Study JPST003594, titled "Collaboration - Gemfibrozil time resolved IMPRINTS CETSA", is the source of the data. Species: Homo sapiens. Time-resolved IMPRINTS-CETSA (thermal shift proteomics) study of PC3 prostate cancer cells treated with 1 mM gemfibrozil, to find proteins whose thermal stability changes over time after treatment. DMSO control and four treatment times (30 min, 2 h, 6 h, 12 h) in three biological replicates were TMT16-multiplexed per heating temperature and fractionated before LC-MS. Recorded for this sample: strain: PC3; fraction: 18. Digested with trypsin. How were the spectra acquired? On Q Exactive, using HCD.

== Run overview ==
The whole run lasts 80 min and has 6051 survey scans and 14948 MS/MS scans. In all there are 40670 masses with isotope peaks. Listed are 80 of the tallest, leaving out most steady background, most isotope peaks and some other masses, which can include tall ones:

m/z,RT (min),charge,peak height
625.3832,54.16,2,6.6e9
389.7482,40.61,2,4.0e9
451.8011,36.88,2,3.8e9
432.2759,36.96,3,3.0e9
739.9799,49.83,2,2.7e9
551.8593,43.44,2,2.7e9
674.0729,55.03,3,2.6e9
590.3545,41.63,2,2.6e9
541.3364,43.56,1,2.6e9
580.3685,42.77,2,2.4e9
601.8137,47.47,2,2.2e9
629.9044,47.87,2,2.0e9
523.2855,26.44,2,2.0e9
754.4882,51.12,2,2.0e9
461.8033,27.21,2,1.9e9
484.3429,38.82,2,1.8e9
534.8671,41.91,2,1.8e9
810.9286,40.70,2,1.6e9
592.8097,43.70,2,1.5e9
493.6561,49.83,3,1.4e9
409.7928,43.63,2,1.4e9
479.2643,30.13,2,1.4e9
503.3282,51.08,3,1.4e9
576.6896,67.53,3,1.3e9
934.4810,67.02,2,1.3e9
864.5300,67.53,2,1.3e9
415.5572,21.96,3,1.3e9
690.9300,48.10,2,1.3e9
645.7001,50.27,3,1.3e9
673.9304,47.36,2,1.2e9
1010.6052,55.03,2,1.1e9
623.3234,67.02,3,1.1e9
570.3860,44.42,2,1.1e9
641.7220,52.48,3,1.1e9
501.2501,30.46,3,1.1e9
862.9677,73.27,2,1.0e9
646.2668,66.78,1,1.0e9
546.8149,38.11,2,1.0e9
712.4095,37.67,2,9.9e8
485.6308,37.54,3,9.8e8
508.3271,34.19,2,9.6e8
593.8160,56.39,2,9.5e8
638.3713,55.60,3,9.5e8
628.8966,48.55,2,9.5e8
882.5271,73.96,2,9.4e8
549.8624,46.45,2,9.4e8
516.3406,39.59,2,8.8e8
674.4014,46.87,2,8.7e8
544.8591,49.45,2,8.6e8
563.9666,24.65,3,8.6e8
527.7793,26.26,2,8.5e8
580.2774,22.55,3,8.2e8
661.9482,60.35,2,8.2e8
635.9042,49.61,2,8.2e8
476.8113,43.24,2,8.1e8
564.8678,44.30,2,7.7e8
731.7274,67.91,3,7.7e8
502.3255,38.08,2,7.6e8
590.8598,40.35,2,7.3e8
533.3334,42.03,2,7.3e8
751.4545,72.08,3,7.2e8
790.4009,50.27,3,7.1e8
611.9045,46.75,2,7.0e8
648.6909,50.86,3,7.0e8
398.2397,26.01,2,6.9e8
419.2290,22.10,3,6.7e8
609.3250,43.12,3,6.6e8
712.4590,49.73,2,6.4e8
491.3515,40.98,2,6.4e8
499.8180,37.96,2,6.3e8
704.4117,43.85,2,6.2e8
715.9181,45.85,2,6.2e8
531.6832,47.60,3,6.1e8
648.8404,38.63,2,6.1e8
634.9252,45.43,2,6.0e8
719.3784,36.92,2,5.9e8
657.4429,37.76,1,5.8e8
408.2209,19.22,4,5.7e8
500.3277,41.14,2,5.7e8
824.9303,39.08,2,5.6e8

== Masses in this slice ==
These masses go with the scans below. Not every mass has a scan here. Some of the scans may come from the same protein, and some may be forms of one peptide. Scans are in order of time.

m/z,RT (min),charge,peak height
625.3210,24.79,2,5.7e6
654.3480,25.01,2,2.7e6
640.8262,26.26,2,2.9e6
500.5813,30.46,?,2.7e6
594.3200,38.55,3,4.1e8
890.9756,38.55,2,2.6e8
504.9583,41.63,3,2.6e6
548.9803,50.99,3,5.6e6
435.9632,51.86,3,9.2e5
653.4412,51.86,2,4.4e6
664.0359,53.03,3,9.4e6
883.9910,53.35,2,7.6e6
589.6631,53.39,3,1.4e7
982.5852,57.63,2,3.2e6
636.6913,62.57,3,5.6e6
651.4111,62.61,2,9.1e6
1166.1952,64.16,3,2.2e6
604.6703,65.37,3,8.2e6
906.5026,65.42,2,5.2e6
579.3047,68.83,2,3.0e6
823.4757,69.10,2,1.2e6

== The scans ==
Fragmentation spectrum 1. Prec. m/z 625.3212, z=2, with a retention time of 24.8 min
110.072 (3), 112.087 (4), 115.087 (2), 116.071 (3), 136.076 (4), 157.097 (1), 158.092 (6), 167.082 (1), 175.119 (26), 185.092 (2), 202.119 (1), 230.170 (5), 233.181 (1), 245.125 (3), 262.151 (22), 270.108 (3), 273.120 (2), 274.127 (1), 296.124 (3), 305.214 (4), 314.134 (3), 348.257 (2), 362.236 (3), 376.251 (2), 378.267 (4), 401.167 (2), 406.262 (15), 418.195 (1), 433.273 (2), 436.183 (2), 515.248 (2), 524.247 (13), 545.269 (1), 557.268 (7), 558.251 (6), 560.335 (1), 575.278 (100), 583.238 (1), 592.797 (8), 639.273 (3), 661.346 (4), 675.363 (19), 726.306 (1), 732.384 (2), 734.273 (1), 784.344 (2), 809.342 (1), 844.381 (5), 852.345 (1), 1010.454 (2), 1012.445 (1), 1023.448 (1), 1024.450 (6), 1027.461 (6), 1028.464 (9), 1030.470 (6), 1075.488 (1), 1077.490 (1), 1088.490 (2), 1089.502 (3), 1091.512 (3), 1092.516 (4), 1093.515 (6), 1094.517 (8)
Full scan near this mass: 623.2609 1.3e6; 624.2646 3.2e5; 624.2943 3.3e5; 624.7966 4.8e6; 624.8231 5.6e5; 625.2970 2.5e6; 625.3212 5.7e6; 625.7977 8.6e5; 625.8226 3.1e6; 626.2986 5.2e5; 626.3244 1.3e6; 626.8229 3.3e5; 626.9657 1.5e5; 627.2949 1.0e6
Sequence: [+304.2071]-TPGDPSESR
P(correct): 95%
Runners-up: none found
From: Ribonucleases P/MRP protein subunit POP1 (POP1, Q99575)
Annotation:
175.119: y1 +R
262.151: y2 +S
575.278: y5 +PSE
844.381: y8 +PGD
406.262: b1 +[+304.2071]-T
560.335: b3 +PG
675.363: b4 +D
158.092: y1-17
245.125: y2-17
557.268: y5-18
558.251: y5-17
378.267: a1
157.097: internal-PS-28
167.082: internal-PS-18
185.092: internal-PS
270.108: internal-PGD
296.124: internal-PSE-18
314.134: internal-PSE
401.167: internal-PSES
583.238: internal-PGDPSE
112.087: immonium R-17
305.214: whole tag

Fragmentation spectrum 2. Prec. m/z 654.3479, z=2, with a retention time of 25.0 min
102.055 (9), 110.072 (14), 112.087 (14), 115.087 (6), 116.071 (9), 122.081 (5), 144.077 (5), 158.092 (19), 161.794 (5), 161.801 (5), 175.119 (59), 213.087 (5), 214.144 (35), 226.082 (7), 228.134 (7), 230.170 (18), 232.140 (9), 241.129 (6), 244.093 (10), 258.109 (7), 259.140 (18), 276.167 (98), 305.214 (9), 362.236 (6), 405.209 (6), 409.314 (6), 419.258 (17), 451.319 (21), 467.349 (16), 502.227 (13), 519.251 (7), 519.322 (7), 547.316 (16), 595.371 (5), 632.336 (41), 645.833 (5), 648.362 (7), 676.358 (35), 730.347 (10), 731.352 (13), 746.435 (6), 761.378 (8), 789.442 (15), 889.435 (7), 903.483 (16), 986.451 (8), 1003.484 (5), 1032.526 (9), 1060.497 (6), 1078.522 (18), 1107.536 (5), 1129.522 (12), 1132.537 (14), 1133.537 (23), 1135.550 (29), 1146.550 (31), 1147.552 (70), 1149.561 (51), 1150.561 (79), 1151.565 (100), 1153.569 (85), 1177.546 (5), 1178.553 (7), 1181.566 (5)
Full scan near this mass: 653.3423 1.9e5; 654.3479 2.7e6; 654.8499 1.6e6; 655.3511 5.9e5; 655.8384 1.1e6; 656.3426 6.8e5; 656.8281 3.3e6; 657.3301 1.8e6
Sequence: [+304.2071]-NQELNETR
P(correct): 99%
Runners-up: none found
From: Structural maintenance of chromosomes protein 3 (SMC3, Q9UQE7)
Annotation:
175.119: y1 +R
276.167: y2 +T
405.209: y3 +E
519.251: y4 +N
632.336: y5 +L
761.378: y6 +E
889.435: y7 +Q
419.258: b1 +[+304.2071]-N
547.316: b2 +Q
676.358: b3 +E
789.442: b4 +L
903.483: b5 +N
1032.526: b6 +E
158.092: y1-17
259.140: y2-17
502.227: y4-17
519.322: a2
648.362: a3
645.833: p-17(2+)
102.055: immonium E
112.087: immonium R-17
305.214: whole tag

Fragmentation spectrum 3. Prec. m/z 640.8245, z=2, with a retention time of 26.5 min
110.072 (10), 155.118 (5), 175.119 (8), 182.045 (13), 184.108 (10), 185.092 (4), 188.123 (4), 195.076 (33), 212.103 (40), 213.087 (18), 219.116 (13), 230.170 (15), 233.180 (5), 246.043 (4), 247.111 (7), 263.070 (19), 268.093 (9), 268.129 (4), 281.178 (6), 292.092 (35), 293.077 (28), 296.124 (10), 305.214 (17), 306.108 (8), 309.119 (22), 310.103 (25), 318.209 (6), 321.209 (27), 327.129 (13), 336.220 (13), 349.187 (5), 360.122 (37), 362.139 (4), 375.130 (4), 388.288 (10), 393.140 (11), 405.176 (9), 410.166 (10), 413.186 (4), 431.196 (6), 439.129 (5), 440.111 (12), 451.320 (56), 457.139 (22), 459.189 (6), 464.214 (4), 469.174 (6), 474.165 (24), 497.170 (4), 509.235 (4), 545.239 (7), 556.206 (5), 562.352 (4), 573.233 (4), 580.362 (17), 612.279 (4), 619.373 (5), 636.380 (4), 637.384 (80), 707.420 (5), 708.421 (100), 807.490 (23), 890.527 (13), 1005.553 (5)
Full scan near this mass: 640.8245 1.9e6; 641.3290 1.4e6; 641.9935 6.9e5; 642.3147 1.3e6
Sequence: NPDM[+15.9949]VAGEK[+304.2071]
P(correct): 99%
Runners-up: none found
From: Eukaryotic translation initiation factor 2 subunit 2 (EIF2S2, P20042)
Annotation:
451.320: y1 +K[+304.2071]
580.362: y2 +E
637.384: y3 +G
708.421: y4 +A
807.490: y5 +V
212.103: b2 +NP
327.129: b3 +D
474.165: b4 +M[+15.9949]
573.233: b5 +V
562.352: y2-18
619.373: y3-18
890.527: y6-64
1005.553: y7-64
195.076: b2-17
309.119: b3-18
310.103: b3-17
410.166: b4-64
457.139: b4-17
509.235: b5-64
556.206: b5-17
184.108: a2
545.239: a5
185.092: internal-PD-28
213.087: internal-PD
219.116: internal-M[+15.9949]V-28
247.111: internal-M[+15.9949]V
263.070: internal-DM[+15.9949]
360.122: internal-PDM[+15.9949]
362.139: internal-DM[+15.9949]V
459.189: internal-PDM[+15.9949]V
305.214: whole tag

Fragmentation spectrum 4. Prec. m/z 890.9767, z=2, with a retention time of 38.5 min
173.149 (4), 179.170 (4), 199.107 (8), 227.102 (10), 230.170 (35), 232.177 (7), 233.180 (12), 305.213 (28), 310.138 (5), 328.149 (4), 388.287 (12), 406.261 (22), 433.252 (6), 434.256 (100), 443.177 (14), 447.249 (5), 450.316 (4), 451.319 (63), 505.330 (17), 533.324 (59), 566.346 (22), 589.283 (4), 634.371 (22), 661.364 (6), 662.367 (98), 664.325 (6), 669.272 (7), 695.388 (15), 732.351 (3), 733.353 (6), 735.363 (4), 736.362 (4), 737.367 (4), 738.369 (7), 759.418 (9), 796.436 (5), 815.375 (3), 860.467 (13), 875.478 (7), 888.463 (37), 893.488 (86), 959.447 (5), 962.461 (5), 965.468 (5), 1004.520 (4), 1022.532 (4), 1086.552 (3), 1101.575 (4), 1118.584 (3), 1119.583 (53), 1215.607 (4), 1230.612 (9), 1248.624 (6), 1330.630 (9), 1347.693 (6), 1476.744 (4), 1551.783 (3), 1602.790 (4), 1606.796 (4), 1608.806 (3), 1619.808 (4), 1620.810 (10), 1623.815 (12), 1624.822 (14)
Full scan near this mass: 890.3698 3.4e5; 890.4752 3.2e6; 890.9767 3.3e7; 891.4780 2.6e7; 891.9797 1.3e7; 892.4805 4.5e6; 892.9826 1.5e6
Sequence: [+304.2071]-EVEPEPTEDK[+304.2071]
P(correct): 99%
Runners-up: none found
From: Eukaryotic translation initiation factor 2 subunit 2 (EIF2S2, P20042)
Annotation:
451.319: y1 +K[+304.2071]
566.346: y2 +D
695.388: y3 +E
796.436: y4 +T
893.488: y5 +P
447.249: y5(2+)
1022.532: y6 +E
1119.583: y7 +P
1248.624: y8 +E
1347.693: y9 +V
434.256: b1 +[+304.2071]-E
533.324: b2 +V
662.367: b3 +E
759.418: b4 +P
888.463: b5 +E
1086.552: b7 +PT
1215.607: b8 +E
1330.630: b9 +D
875.478: y5-18
1004.520: y6-18
1101.575: y7-18
1230.612: y8-18
406.261: a1
505.330: a2
634.371: a3
860.467: a5
199.107: internal-PT
227.102: internal-EP
310.138: internal-EPT-18
328.149: internal-EPT
443.177: internal-PTED
669.272: internal-PEPTED
305.213: whole tag

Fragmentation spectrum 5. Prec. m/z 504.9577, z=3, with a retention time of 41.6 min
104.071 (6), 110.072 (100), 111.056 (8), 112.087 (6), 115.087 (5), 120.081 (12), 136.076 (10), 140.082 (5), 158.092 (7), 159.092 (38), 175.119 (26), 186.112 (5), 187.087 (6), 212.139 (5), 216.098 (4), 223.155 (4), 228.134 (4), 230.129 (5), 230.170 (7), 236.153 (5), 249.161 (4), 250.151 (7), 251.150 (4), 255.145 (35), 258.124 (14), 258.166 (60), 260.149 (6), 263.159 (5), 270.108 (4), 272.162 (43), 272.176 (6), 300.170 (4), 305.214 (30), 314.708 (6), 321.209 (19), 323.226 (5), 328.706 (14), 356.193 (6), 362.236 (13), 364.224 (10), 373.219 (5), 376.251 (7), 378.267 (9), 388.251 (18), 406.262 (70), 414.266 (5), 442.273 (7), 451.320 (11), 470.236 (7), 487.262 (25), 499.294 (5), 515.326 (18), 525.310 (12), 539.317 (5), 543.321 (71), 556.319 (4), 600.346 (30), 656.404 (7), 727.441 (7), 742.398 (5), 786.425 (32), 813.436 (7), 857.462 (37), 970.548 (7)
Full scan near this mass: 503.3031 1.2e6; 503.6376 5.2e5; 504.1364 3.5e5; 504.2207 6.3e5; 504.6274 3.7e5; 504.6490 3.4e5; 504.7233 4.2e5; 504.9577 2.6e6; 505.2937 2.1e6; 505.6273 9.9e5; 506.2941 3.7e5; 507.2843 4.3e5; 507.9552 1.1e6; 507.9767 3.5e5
Sequence: [+304.2071]-THLAWINTPR
P(correct): 99%
Runners-up: none found
From: Peroxiredoxin-2 (PRDX2, P32119) (or a close relative)
Annotation:
175.119: y1 +R
373.219: y3 +TP
487.262: y4 +N
600.346: y5 +I
786.425: y6 +W
857.462: y7 +A
970.548: y8 +L
406.262: b1 +[+304.2071]-T
543.321: b2 +H
272.162: b2(2+)
656.404: b3 +L
328.706: b3(2+)
727.441: b4 +A
364.224: b4(2+)
158.092: y1-17
255.145: y2-17
356.193: y3-17
470.236: y4-17
525.310: b2-18
263.159: b2-18(2+)
378.267: a1
515.326: a2
216.098: internal-NT
223.155: internal-HL-28
228.134: internal-IN
230.129: internal-AW-28
251.150: internal-HL
258.124: internal-AW
272.176: internal-WI-28
300.170: internal-WI
110.072: immonium H
112.087: immonium R-17
159.092: immonium W
305.214: whole tag

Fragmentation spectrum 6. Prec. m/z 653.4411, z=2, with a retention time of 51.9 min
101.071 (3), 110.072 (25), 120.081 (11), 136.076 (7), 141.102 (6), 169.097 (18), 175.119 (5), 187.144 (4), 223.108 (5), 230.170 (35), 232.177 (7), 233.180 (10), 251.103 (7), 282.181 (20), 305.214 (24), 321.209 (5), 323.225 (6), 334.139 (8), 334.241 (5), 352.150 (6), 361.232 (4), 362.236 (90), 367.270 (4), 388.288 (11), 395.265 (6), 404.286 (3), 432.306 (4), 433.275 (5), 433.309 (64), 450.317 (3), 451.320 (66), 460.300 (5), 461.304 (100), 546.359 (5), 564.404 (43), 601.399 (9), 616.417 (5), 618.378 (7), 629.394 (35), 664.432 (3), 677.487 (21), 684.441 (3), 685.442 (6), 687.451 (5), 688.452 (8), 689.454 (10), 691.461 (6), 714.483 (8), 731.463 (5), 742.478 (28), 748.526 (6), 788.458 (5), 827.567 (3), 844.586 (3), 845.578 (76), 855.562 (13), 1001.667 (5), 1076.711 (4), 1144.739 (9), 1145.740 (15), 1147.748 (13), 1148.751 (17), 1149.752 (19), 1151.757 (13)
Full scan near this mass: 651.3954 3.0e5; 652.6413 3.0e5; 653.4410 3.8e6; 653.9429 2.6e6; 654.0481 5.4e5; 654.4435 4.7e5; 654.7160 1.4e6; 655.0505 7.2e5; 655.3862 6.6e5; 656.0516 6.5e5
Sequence: [+304.2071]-GVPAILK[+304.2071]
P(correct): 99%
Runners-up: none found
From: NAD(P)H dehydrogenase [quinone] 1 (NQO1, P15559)
Annotation:
451.320: y1 +K[+304.2071]
564.404: y2 +L
677.487: y3 +I
748.526: y4 +A
845.578: y5 +P
362.236: b1 +[+304.2071]-G
461.304: b2 +V
629.394: b4 +PA
742.478: b5 +I
855.562: b6 +L
334.241: a1
433.309: a2
601.399: a4
714.483: a5
827.567: a6
141.102: internal-PA-28
169.097: internal-PA
282.181: internal-PAI
395.265: internal-PAIL
305.214: whole tag

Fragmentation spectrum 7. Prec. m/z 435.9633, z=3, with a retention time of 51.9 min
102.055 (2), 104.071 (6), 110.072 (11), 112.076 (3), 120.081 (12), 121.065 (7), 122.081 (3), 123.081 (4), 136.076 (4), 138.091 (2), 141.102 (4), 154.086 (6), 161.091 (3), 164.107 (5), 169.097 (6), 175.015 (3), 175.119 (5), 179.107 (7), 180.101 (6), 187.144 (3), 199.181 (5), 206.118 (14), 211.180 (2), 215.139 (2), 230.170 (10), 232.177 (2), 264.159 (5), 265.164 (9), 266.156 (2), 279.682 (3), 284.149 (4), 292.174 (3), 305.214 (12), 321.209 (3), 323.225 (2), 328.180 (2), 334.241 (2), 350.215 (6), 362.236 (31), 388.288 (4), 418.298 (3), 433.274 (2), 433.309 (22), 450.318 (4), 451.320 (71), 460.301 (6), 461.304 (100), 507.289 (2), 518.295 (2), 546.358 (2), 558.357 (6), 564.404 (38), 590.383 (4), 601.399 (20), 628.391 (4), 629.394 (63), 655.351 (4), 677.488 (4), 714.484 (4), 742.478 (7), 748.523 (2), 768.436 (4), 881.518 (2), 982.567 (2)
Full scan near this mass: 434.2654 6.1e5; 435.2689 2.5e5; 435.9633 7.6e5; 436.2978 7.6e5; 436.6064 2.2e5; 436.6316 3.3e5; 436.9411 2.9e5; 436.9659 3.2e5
Same neutral mass as scan 6, at another charge and at about the same time. The peaks in common include scan 6's b1, b2, b4, b5, y1, y2, y3 and y4.
Sequence: [+304.2071]-GVPAILK[+304.2071]
P(correct): 99%
Runners-up: none found
From: NAD(P)H dehydrogenase [quinone] 1 (NQO1, P15559)
Annotation:
451.320: y1 +K[+304.2071]
564.404: y2 +L
677.488: y3 +I
748.523: y4 +A
362.236: b1 +[+304.2071]-G
461.304: b2 +V
558.357: b3 +P
629.394: b4 +A
742.478: b5 +I
334.241: a1
433.309: a2
601.399: a4
714.484: a5
141.102: internal-PA-28
169.097: internal-PA
305.214: whole tag

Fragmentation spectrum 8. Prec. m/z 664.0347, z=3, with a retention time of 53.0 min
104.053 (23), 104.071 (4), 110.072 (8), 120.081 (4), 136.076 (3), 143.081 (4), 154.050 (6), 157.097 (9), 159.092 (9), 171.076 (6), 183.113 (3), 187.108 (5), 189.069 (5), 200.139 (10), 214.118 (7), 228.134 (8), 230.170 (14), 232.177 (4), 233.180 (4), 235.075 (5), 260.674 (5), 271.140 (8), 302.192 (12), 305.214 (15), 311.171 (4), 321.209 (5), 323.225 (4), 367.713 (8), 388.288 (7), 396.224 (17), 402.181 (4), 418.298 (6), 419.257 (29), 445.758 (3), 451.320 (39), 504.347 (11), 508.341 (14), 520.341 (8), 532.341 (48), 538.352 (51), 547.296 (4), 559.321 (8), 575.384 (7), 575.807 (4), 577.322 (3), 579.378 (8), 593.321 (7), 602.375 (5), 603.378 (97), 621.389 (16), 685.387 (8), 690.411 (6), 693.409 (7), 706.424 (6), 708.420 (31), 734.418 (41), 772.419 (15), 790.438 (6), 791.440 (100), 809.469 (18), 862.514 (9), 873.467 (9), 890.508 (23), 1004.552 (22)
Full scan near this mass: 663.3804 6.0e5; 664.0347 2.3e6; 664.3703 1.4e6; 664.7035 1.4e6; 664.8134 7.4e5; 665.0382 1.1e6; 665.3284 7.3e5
Sequence: [+304.2071]-NLAMGVNLTSM[+15.9949]SK[+304.2071]
P(correct): 99%
Runners-up: none found
From: Proliferating cell nuclear antigen (PCNA, P12004)
Annotation:
451.320: y1 +K[+304.2071]
538.352: y2 +S
685.387: y3 +M[+15.9949]
772.419: y4 +S
873.467: y5 +T
419.257: b1 +[+304.2071]-N
532.341: b2 +L
603.378: b3 +A
734.418: b4 +M
791.440: b5 +G
890.508: b6 +V
1004.552: b7 +N
520.341: y2-18
260.674: y2-18(2+)
621.389: y3-64
708.420: y4-64
809.469: y5-64
504.347: a2
575.384: a3
706.424: a4
862.514: a6
157.097: internal-GV
189.069: internal-MG
200.139: internal-NL-28
214.118: internal-VN
228.134: internal-NL
235.075: internal-SM[+15.9949]
271.140: internal-GVN
402.181: internal-MGVN
104.053: immonium M
305.214: whole tag

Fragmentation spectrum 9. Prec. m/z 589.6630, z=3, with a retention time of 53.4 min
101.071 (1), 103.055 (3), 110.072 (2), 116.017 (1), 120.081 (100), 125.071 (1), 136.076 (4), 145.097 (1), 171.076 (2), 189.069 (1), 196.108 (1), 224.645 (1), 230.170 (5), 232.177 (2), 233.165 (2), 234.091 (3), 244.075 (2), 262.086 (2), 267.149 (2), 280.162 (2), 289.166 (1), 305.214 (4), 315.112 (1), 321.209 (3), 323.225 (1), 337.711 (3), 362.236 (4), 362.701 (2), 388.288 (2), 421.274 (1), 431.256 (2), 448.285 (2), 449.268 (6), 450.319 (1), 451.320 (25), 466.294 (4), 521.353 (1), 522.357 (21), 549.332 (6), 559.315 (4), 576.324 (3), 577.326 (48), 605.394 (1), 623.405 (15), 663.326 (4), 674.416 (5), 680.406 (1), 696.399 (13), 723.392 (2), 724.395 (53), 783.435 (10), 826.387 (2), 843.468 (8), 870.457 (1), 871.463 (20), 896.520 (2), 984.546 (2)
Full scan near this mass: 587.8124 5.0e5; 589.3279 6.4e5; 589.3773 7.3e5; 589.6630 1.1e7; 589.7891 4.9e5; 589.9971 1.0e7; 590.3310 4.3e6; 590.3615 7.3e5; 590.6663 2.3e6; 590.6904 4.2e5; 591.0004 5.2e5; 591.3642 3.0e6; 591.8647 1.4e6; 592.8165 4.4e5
Sequence: [+304.2071]-GSQFFIC[+57.0215]TAK[+304.2071]
P(correct): 99%
Runners-up: none found
From: Peptidyl-prolyl cis-trans isomerase A (PPIA, P62937) (or a close relative)
Annotation:
451.320: y1 +K[+304.2071]
522.357: y2 +A
623.405: y3 +T
783.435: y4 +C[+57.0215]
896.520: y5 +I
362.236: b1 +[+304.2071]-G
449.268: b2 +S
577.326: b3 +Q
724.395: b4 +F
871.463: b5 +F
984.546: b6 +I
605.394: y3-18
431.256: b2-18
559.315: b3-18
421.274: a2
549.332: a3
696.399: a4
843.468: a5
234.091: internal-C[+57.0215]T-28
244.075: internal-C[+57.0215]T-18
262.086: internal-C[+57.0215]T
101.071: immonium Q
120.081: immonium F
305.214: whole tag

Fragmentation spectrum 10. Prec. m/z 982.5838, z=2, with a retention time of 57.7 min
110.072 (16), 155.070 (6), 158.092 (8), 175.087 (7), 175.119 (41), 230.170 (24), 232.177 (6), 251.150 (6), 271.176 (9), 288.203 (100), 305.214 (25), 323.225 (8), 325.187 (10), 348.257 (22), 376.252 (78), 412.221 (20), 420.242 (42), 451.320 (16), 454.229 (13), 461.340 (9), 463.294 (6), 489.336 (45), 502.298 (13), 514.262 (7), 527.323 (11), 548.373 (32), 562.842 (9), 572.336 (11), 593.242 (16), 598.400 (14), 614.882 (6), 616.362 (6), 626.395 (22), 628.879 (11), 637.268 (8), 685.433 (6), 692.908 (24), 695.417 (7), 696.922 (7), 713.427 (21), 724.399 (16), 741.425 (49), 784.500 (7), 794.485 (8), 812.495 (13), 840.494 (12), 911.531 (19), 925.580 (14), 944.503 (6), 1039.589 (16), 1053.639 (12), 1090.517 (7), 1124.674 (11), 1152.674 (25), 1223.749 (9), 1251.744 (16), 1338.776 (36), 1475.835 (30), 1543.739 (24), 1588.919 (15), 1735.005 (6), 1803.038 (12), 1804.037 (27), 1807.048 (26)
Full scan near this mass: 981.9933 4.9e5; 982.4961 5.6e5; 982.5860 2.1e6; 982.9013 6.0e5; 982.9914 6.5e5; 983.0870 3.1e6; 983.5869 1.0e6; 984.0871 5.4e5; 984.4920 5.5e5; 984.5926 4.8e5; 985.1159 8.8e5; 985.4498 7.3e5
Sequence: [+304.2071]-ALHSVLQAVPLNELR
P(correct): 99%
Runners-up: none found
From: 26S proteasome non-ATPase regulatory subunit 5 (PSMD5, Q16401)
Annotation:
175.119: y1 +R
288.203: y2 +L
741.425: y6
840.494: y7 +V
911.531: y8 +A
1039.589: y9 +Q
1152.674: y10 +L
1251.744: y11 +V
1338.776: y12 +S
1475.835: y13 +H
1588.919: y14 +L
376.252: b1 +[+304.2071]-A
489.336: b2 +L
626.395: b3 +H
713.427: b4 +S
812.495: b5 +V
925.580: b6 +L
1053.639: b7 +Q
527.323: b7(2+)
1124.674: b8 +A
562.842: b8(2+)
1223.749: b9 +V
158.092: y1-17
271.176: y2-17
514.262: y4-17
724.399: y6-17
695.417: b4-18
794.485: b5-18
348.257: a1
461.340: a2
598.400: a3
685.433: a4
784.500: a5
251.150: internal-LH
325.187: internal-PLN
454.229: internal-PLNE
110.072: immonium H
305.214: whole tag

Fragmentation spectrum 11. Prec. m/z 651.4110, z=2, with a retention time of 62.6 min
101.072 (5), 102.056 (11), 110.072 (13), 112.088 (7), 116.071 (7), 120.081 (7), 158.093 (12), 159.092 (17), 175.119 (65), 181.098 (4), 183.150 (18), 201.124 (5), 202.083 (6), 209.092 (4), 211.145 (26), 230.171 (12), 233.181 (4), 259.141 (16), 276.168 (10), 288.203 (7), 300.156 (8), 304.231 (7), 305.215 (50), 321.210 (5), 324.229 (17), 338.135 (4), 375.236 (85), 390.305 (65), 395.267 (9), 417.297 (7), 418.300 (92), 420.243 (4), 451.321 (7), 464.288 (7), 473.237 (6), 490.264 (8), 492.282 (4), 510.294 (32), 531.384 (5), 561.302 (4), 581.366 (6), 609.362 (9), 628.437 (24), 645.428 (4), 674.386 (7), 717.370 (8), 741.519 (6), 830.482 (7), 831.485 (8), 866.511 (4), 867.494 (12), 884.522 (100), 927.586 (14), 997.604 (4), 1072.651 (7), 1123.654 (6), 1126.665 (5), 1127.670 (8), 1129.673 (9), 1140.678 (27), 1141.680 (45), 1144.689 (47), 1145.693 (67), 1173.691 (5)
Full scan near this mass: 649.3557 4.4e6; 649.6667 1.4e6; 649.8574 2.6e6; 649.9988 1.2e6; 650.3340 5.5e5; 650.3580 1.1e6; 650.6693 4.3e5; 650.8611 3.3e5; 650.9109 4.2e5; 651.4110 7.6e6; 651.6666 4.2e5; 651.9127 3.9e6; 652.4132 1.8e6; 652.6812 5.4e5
Sequence: [+304.2071]-IPLLADVTR
P(correct): 99%
Runners-up: none found
From: Peroxiredoxin-2 (PRDX2, P32119)
Annotation:
175.119: y1 +R
276.168: y2 +T
375.236: y3 +V
490.264: y4 +D
561.302: y5 +A
674.386: y6 +L
884.522: y8 +PL
418.300: b1 +[+304.2071]-I
628.437: b3 +PL
741.519: b4 +L
927.586: b6 +AD
158.093: y1-17
259.141: y2-17
473.237: y4-17
866.511: y8-18
867.494: y8-17
390.305: a1
183.150: internal-PL-28
201.124: internal-VT
211.145: internal-PL
300.156: internal-LAD
324.229: internal-PLL
395.267: internal-PLLA
510.294: internal-PLLAD
609.362: internal-PLLADV
112.088: immonium R-17
305.215: whole tag

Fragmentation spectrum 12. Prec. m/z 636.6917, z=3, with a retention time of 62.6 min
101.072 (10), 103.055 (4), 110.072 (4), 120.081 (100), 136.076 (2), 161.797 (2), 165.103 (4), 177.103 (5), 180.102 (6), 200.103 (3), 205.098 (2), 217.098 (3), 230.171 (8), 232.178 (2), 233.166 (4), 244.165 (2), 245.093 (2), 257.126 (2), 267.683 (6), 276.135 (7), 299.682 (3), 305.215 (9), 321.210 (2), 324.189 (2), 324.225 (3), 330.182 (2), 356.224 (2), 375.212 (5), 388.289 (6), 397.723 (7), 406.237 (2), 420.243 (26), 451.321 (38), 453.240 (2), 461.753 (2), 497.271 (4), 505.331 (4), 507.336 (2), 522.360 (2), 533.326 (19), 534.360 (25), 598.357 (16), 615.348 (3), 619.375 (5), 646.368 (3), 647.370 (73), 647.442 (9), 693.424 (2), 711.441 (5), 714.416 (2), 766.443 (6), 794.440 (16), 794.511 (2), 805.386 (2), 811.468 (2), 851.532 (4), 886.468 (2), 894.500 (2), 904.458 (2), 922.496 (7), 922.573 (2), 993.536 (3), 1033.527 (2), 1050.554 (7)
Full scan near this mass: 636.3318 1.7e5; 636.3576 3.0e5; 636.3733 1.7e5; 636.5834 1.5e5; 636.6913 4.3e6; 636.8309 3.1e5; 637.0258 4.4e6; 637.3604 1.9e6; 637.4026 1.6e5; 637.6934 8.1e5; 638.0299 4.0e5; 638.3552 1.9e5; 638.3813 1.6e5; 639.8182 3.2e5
Sequence: [+304.2071]-DLNFQAGFLM[+15.9949]K[+304.2071]
P(correct): 99%
Runners-up: none found
From: NAD(P)H dehydrogenase [quinone] 1 (NQO1, P15559)
Annotation:
451.321: y1 +K[+304.2071]
598.357: y2 +M[+15.9949]
299.682: y2(2+)
711.441: y3 +L
356.224: y3(2+)
420.243: b1 +[+304.2071]-D
533.326: b2 +L
647.370: b3 +N
794.440: b4 +F
922.496: b5 +Q
993.536: b6 +A
1050.554: b7 +G
534.360: y2-64
267.683: y2-64(2+)
647.442: y3-64
324.225: y3-64(2+)
794.511: y4-64
851.532: y5-64
922.573: y6-64
1033.527: b7-17
505.331: a2
619.375: a3
766.443: a4
894.500: a5
177.103: internal-GF-28
200.103: internal-QA
205.098: internal-GF
257.126: internal-QAG
276.135: internal-FQ
101.072: immonium Q
120.081: immonium F
305.215: whole tag

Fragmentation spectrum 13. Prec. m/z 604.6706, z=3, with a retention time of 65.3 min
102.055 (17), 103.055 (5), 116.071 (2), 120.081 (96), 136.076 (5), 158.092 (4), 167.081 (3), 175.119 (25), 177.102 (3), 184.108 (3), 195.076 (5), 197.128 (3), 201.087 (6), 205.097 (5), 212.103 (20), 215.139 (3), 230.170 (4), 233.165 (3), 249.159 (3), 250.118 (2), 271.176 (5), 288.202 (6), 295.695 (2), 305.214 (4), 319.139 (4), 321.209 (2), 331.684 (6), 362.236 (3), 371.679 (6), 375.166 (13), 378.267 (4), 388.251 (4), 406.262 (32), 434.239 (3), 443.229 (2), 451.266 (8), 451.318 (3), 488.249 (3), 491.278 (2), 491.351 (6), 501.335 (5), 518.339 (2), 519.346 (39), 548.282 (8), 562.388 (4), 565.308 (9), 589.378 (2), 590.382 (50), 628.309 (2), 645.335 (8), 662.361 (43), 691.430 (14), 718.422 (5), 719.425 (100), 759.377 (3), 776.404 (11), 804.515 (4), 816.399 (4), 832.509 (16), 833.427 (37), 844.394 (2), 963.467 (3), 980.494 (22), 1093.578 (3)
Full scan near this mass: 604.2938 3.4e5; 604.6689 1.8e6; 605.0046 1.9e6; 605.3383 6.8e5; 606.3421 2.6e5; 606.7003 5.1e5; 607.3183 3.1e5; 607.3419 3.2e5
Sequence: [+304.2071]-TIAEIFGNPNYLR
P(correct): 99%
Runners-up: none found
From: 26S proteasome non-ATPase regulatory subunit 5 (PSMD5, Q16401)
Annotation:
175.119: y1 +R
288.202: y2 +L
451.266: y3 +Y
565.308: y4 +N
662.361: y5 +P
331.684: y5(2+)
776.404: y6 +N
833.427: y7 +G
980.494: y8 +F
1093.578: y9 +I
406.262: b1 +[+304.2071]-T
519.346: b2 +I
590.382: b3 +A
719.425: b4 +E
832.509: b5 +I
158.092: y1-17
271.176: y2-17
434.239: y3-17
548.282: y4-17
645.335: y5-17
759.377: y6-17
816.399: y7-17
963.467: y8-17
501.335: b2-18
378.267: a1
491.351: a2
562.388: a3
691.430: a4
804.515: a5
177.102: internal-FG-28
184.108: internal-NP-28
201.087: internal-AE
205.097: internal-FG
212.103: internal-NP
319.139: internal-FGN
375.166: internal-PNY
488.249: internal-PNYL
102.055: immonium E
120.081: immonium F
136.076: immonium Y
305.214: whole tag

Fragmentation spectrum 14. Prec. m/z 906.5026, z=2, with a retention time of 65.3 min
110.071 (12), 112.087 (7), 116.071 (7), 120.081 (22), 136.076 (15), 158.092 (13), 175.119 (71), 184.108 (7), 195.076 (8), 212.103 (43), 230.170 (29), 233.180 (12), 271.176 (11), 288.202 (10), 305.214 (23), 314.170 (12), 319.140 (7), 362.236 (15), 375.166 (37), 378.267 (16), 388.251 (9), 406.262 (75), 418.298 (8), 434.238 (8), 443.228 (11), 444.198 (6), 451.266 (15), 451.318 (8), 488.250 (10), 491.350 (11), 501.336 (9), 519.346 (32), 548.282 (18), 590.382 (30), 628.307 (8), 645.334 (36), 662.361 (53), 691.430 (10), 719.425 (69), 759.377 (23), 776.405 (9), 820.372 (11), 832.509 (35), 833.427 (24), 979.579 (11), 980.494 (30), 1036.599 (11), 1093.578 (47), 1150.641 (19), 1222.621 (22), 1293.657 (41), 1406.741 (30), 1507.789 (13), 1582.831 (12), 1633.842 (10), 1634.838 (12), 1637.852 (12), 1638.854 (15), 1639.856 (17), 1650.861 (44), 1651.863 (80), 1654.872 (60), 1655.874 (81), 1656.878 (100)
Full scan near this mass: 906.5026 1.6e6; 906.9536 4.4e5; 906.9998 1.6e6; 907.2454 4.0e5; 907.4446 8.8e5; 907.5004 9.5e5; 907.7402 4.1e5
Same neutral mass as scan 13, at another charge and at about the same time. Recurring here: that scan's y1, y2, y3, y5, y6, y7, y8 and y9.
Sequence: [+304.2071]-TIAEIFGNPNYLR
P(correct): 99%
Runners-up: none found
From: 26S proteasome non-ATPase regulatory subunit 5 (PSMD5, Q16401)
Annotation:
175.119: y1 +R
288.202: y2 +L
451.266: y3 +Y
662.361: y5 +PN
776.405: y6 +N
833.427: y7 +G
980.494: y8 +F
1093.578: y9 +I
1222.621: y10 +E
1293.657: y11 +A
1406.741: y12 +I
406.262: b1 +[+304.2071]-T
519.346: b2 +I
590.382: b3 +A
719.425: b4 +E
832.509: b5 +I
979.579: b6 +F
1036.599: b7 +G
1150.641: b8 +N
158.092: y1-17
271.176: y2-17
434.238: y3-17
548.282: y4-17
645.334: y5-17
759.377: y6-17
501.336: b2-18
378.267: a1
491.350: a2
691.430: a4
184.108: internal-NP-28
212.103: internal-NP
314.170: internal-IAE
319.140: internal-FGN
375.166: internal-PNY
488.250: internal-PNYL
112.087: immonium R-17
120.081: immonium F
136.076: immonium Y
305.214: whole tag

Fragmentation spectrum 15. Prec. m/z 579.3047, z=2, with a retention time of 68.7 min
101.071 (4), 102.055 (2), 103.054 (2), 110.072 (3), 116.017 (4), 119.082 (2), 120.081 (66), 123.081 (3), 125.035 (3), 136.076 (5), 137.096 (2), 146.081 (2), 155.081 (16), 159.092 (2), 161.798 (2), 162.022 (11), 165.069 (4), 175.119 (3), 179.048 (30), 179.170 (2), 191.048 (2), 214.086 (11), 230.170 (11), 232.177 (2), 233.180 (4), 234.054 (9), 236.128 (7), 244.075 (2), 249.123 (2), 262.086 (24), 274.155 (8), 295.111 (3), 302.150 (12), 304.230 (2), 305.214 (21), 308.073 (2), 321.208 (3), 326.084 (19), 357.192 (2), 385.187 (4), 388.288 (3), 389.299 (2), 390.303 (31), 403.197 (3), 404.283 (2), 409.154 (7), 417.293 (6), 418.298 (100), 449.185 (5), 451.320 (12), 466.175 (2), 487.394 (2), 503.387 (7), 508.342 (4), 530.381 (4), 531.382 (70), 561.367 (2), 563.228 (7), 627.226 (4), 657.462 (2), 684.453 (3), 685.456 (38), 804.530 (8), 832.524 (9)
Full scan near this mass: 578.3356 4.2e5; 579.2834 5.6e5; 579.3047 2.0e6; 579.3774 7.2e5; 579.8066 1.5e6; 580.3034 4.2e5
Sequence: [+304.2071]-IIPGFM[+15.9949]C[+57.0215]
P(correct): 98%
Runners-up: none found
From: Peptidyl-prolyl cis-trans isomerase A (PPIA, P62937) (or a close relative)
Annotation:
179.048: y1 +C[+57.0215]
326.084: y2 +M[+15.9949]
627.226: y5 +PGF
418.298: b1 +[+304.2071]-I
531.382: b2 +I
685.456: b4 +PG
832.524: b5 +F
262.086: y2-64
308.073: y2-18
409.154: y3-64
466.175: y4-64
563.228: y5-64
390.303: a1
503.387: a2
657.462: a4
804.530: a5
155.081: internal-PG
295.111: internal-FM[+15.9949]
302.150: internal-PGF
449.185: internal-PGFM[+15.9949]
120.081: immonium F
305.214: whole tag

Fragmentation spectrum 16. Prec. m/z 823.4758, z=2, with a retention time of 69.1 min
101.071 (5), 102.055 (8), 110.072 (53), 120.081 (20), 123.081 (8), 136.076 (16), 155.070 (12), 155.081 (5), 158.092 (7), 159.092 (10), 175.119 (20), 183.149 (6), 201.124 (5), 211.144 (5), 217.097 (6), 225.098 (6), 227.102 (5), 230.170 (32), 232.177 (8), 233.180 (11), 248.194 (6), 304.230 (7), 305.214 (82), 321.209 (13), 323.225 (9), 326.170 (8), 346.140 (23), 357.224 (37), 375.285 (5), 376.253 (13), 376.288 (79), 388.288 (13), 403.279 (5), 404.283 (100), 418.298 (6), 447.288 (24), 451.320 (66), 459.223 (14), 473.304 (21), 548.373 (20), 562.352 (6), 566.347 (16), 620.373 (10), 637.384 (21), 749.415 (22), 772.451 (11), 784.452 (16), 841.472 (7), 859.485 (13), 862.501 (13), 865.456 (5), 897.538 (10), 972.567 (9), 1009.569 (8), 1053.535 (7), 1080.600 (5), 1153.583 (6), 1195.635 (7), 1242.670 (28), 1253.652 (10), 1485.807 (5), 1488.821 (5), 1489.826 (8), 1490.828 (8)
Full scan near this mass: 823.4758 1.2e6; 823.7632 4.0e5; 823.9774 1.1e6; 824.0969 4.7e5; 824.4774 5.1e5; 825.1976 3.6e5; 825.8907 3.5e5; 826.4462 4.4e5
Sequence: [+304.2071]-VS[-18.0106]FELFADK[+304.2071]
P(correct): 90%
Runners-up: none found
From: Peptidyl-prolyl cis-trans isomerase A (PPIA, P62937)
Annotation:
451.320: y1 +K[+304.2071]
566.347: y2 +D
637.384: y3 +A
784.452: y4 +F
897.538: y5 +L
1242.670: y8 +S[-18.0106]FE
404.283: b1 +[+304.2071]-V
473.304: b2 +S[-18.0106]
620.373: b3 +F
749.415: b4 +E
862.501: b5 +L
1009.569: b6 +F
1080.600: b7 +A
1195.635: b8 +D
376.288: a1
217.097: internal-S[-18.0106]F
346.140: internal-S[-18.0106]FE
459.223: internal-S[-18.0106]FEL
102.055: immonium E
120.081: immonium F
305.214: whole tag

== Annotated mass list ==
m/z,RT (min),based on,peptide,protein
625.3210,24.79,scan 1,[+304.2071]-TPGDPSESR,POP1
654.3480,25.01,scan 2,[+304.2071]-NQELNETR,SMC3
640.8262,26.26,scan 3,NPDM[+15.9949]VAGEK[+304.2071],EIF2S2
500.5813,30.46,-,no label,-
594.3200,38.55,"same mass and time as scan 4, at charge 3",[+304.2071]-EVEPEPTEDK[+304.2071],EIF2S2
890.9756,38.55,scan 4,[+304.2071]-EVEPEPTEDK[+304.2071],EIF2S2
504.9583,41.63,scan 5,[+304.2071]-THLAWINTPR,PRDX2 (or a close relative)
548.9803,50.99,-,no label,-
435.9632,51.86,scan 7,[+304.2071]-GVPAILK[+304.2071],NQO1
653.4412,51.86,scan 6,[+304.2071]-GVPAILK[+304.2071],NQO1
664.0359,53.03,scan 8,[+304.2071]-NLAMGVNLTSM[+15.9949]SK[+304.2071],PCNA
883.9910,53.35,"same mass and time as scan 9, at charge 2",[+304.2071]-GSQFFIC[+57.0215]TAK[+304.2071],PPIA (or a close relative)
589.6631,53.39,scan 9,[+304.2071]-GSQFFIC[+57.0215]TAK[+304.2071],PPIA (or a close relative)
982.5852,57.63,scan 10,[+304.2071]-ALHSVLQAVPLNELR,PSMD5
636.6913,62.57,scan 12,[+304.2071]-DLNFQAGFLM[+15.9949]K[+304.2071],NQO1
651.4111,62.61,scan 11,[+304.2071]-IPLLADVTR,PRDX2
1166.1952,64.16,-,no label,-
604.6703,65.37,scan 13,[+304.2071]-TIAEIFGNPNYLR,PSMD5
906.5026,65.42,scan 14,[+304.2071]-TIAEIFGNPNYLR,PSMD5
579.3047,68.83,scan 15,[+304.2071]-IIPGFM[+15.9949]C[+57.0215],PPIA (or a close relative)
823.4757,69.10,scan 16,[+304.2071]-VS[-18.0106]FELFADK[+304.2071],PPIA

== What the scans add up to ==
- Scans 3 and 4: 2 peptides of Eukaryotic translation initiation factor 2 subunit 2 (EIF2S2, P20042). These scans cover residues 43-52 and 191-199 of its 333 residues.
- Scans 5 and 11: 2 peptides of Peroxiredoxin-2 (PRDX2, P32119). These scans cover residues 82-91 and 101-109 of its 198 residues. 1 of the peptides could also come from a close relative.
- Scans 6, 7 and 12: 2 peptides of NAD(P)H dehydrogenase [quinone] 1 (NQO1, P15559). These scans cover residues 108-114 and 230-240 of its 274 residues.
- Scans 9, 15 and 16: 3 peptides of Peptidyl-prolyl cis-trans isomerase A (PPIA, P62937). These scans cover residues 20-28, 56-62 and 109-118 of its 165 residues. 2 of the peptides could also come from a close relative.
- Scans 10, 13 and 14: 2 peptides of 26S proteasome non-ATPase regulatory subunit 5 (PSMD5, Q16401). These scans cover residues 24-38 and 468-480 of its 504 residues.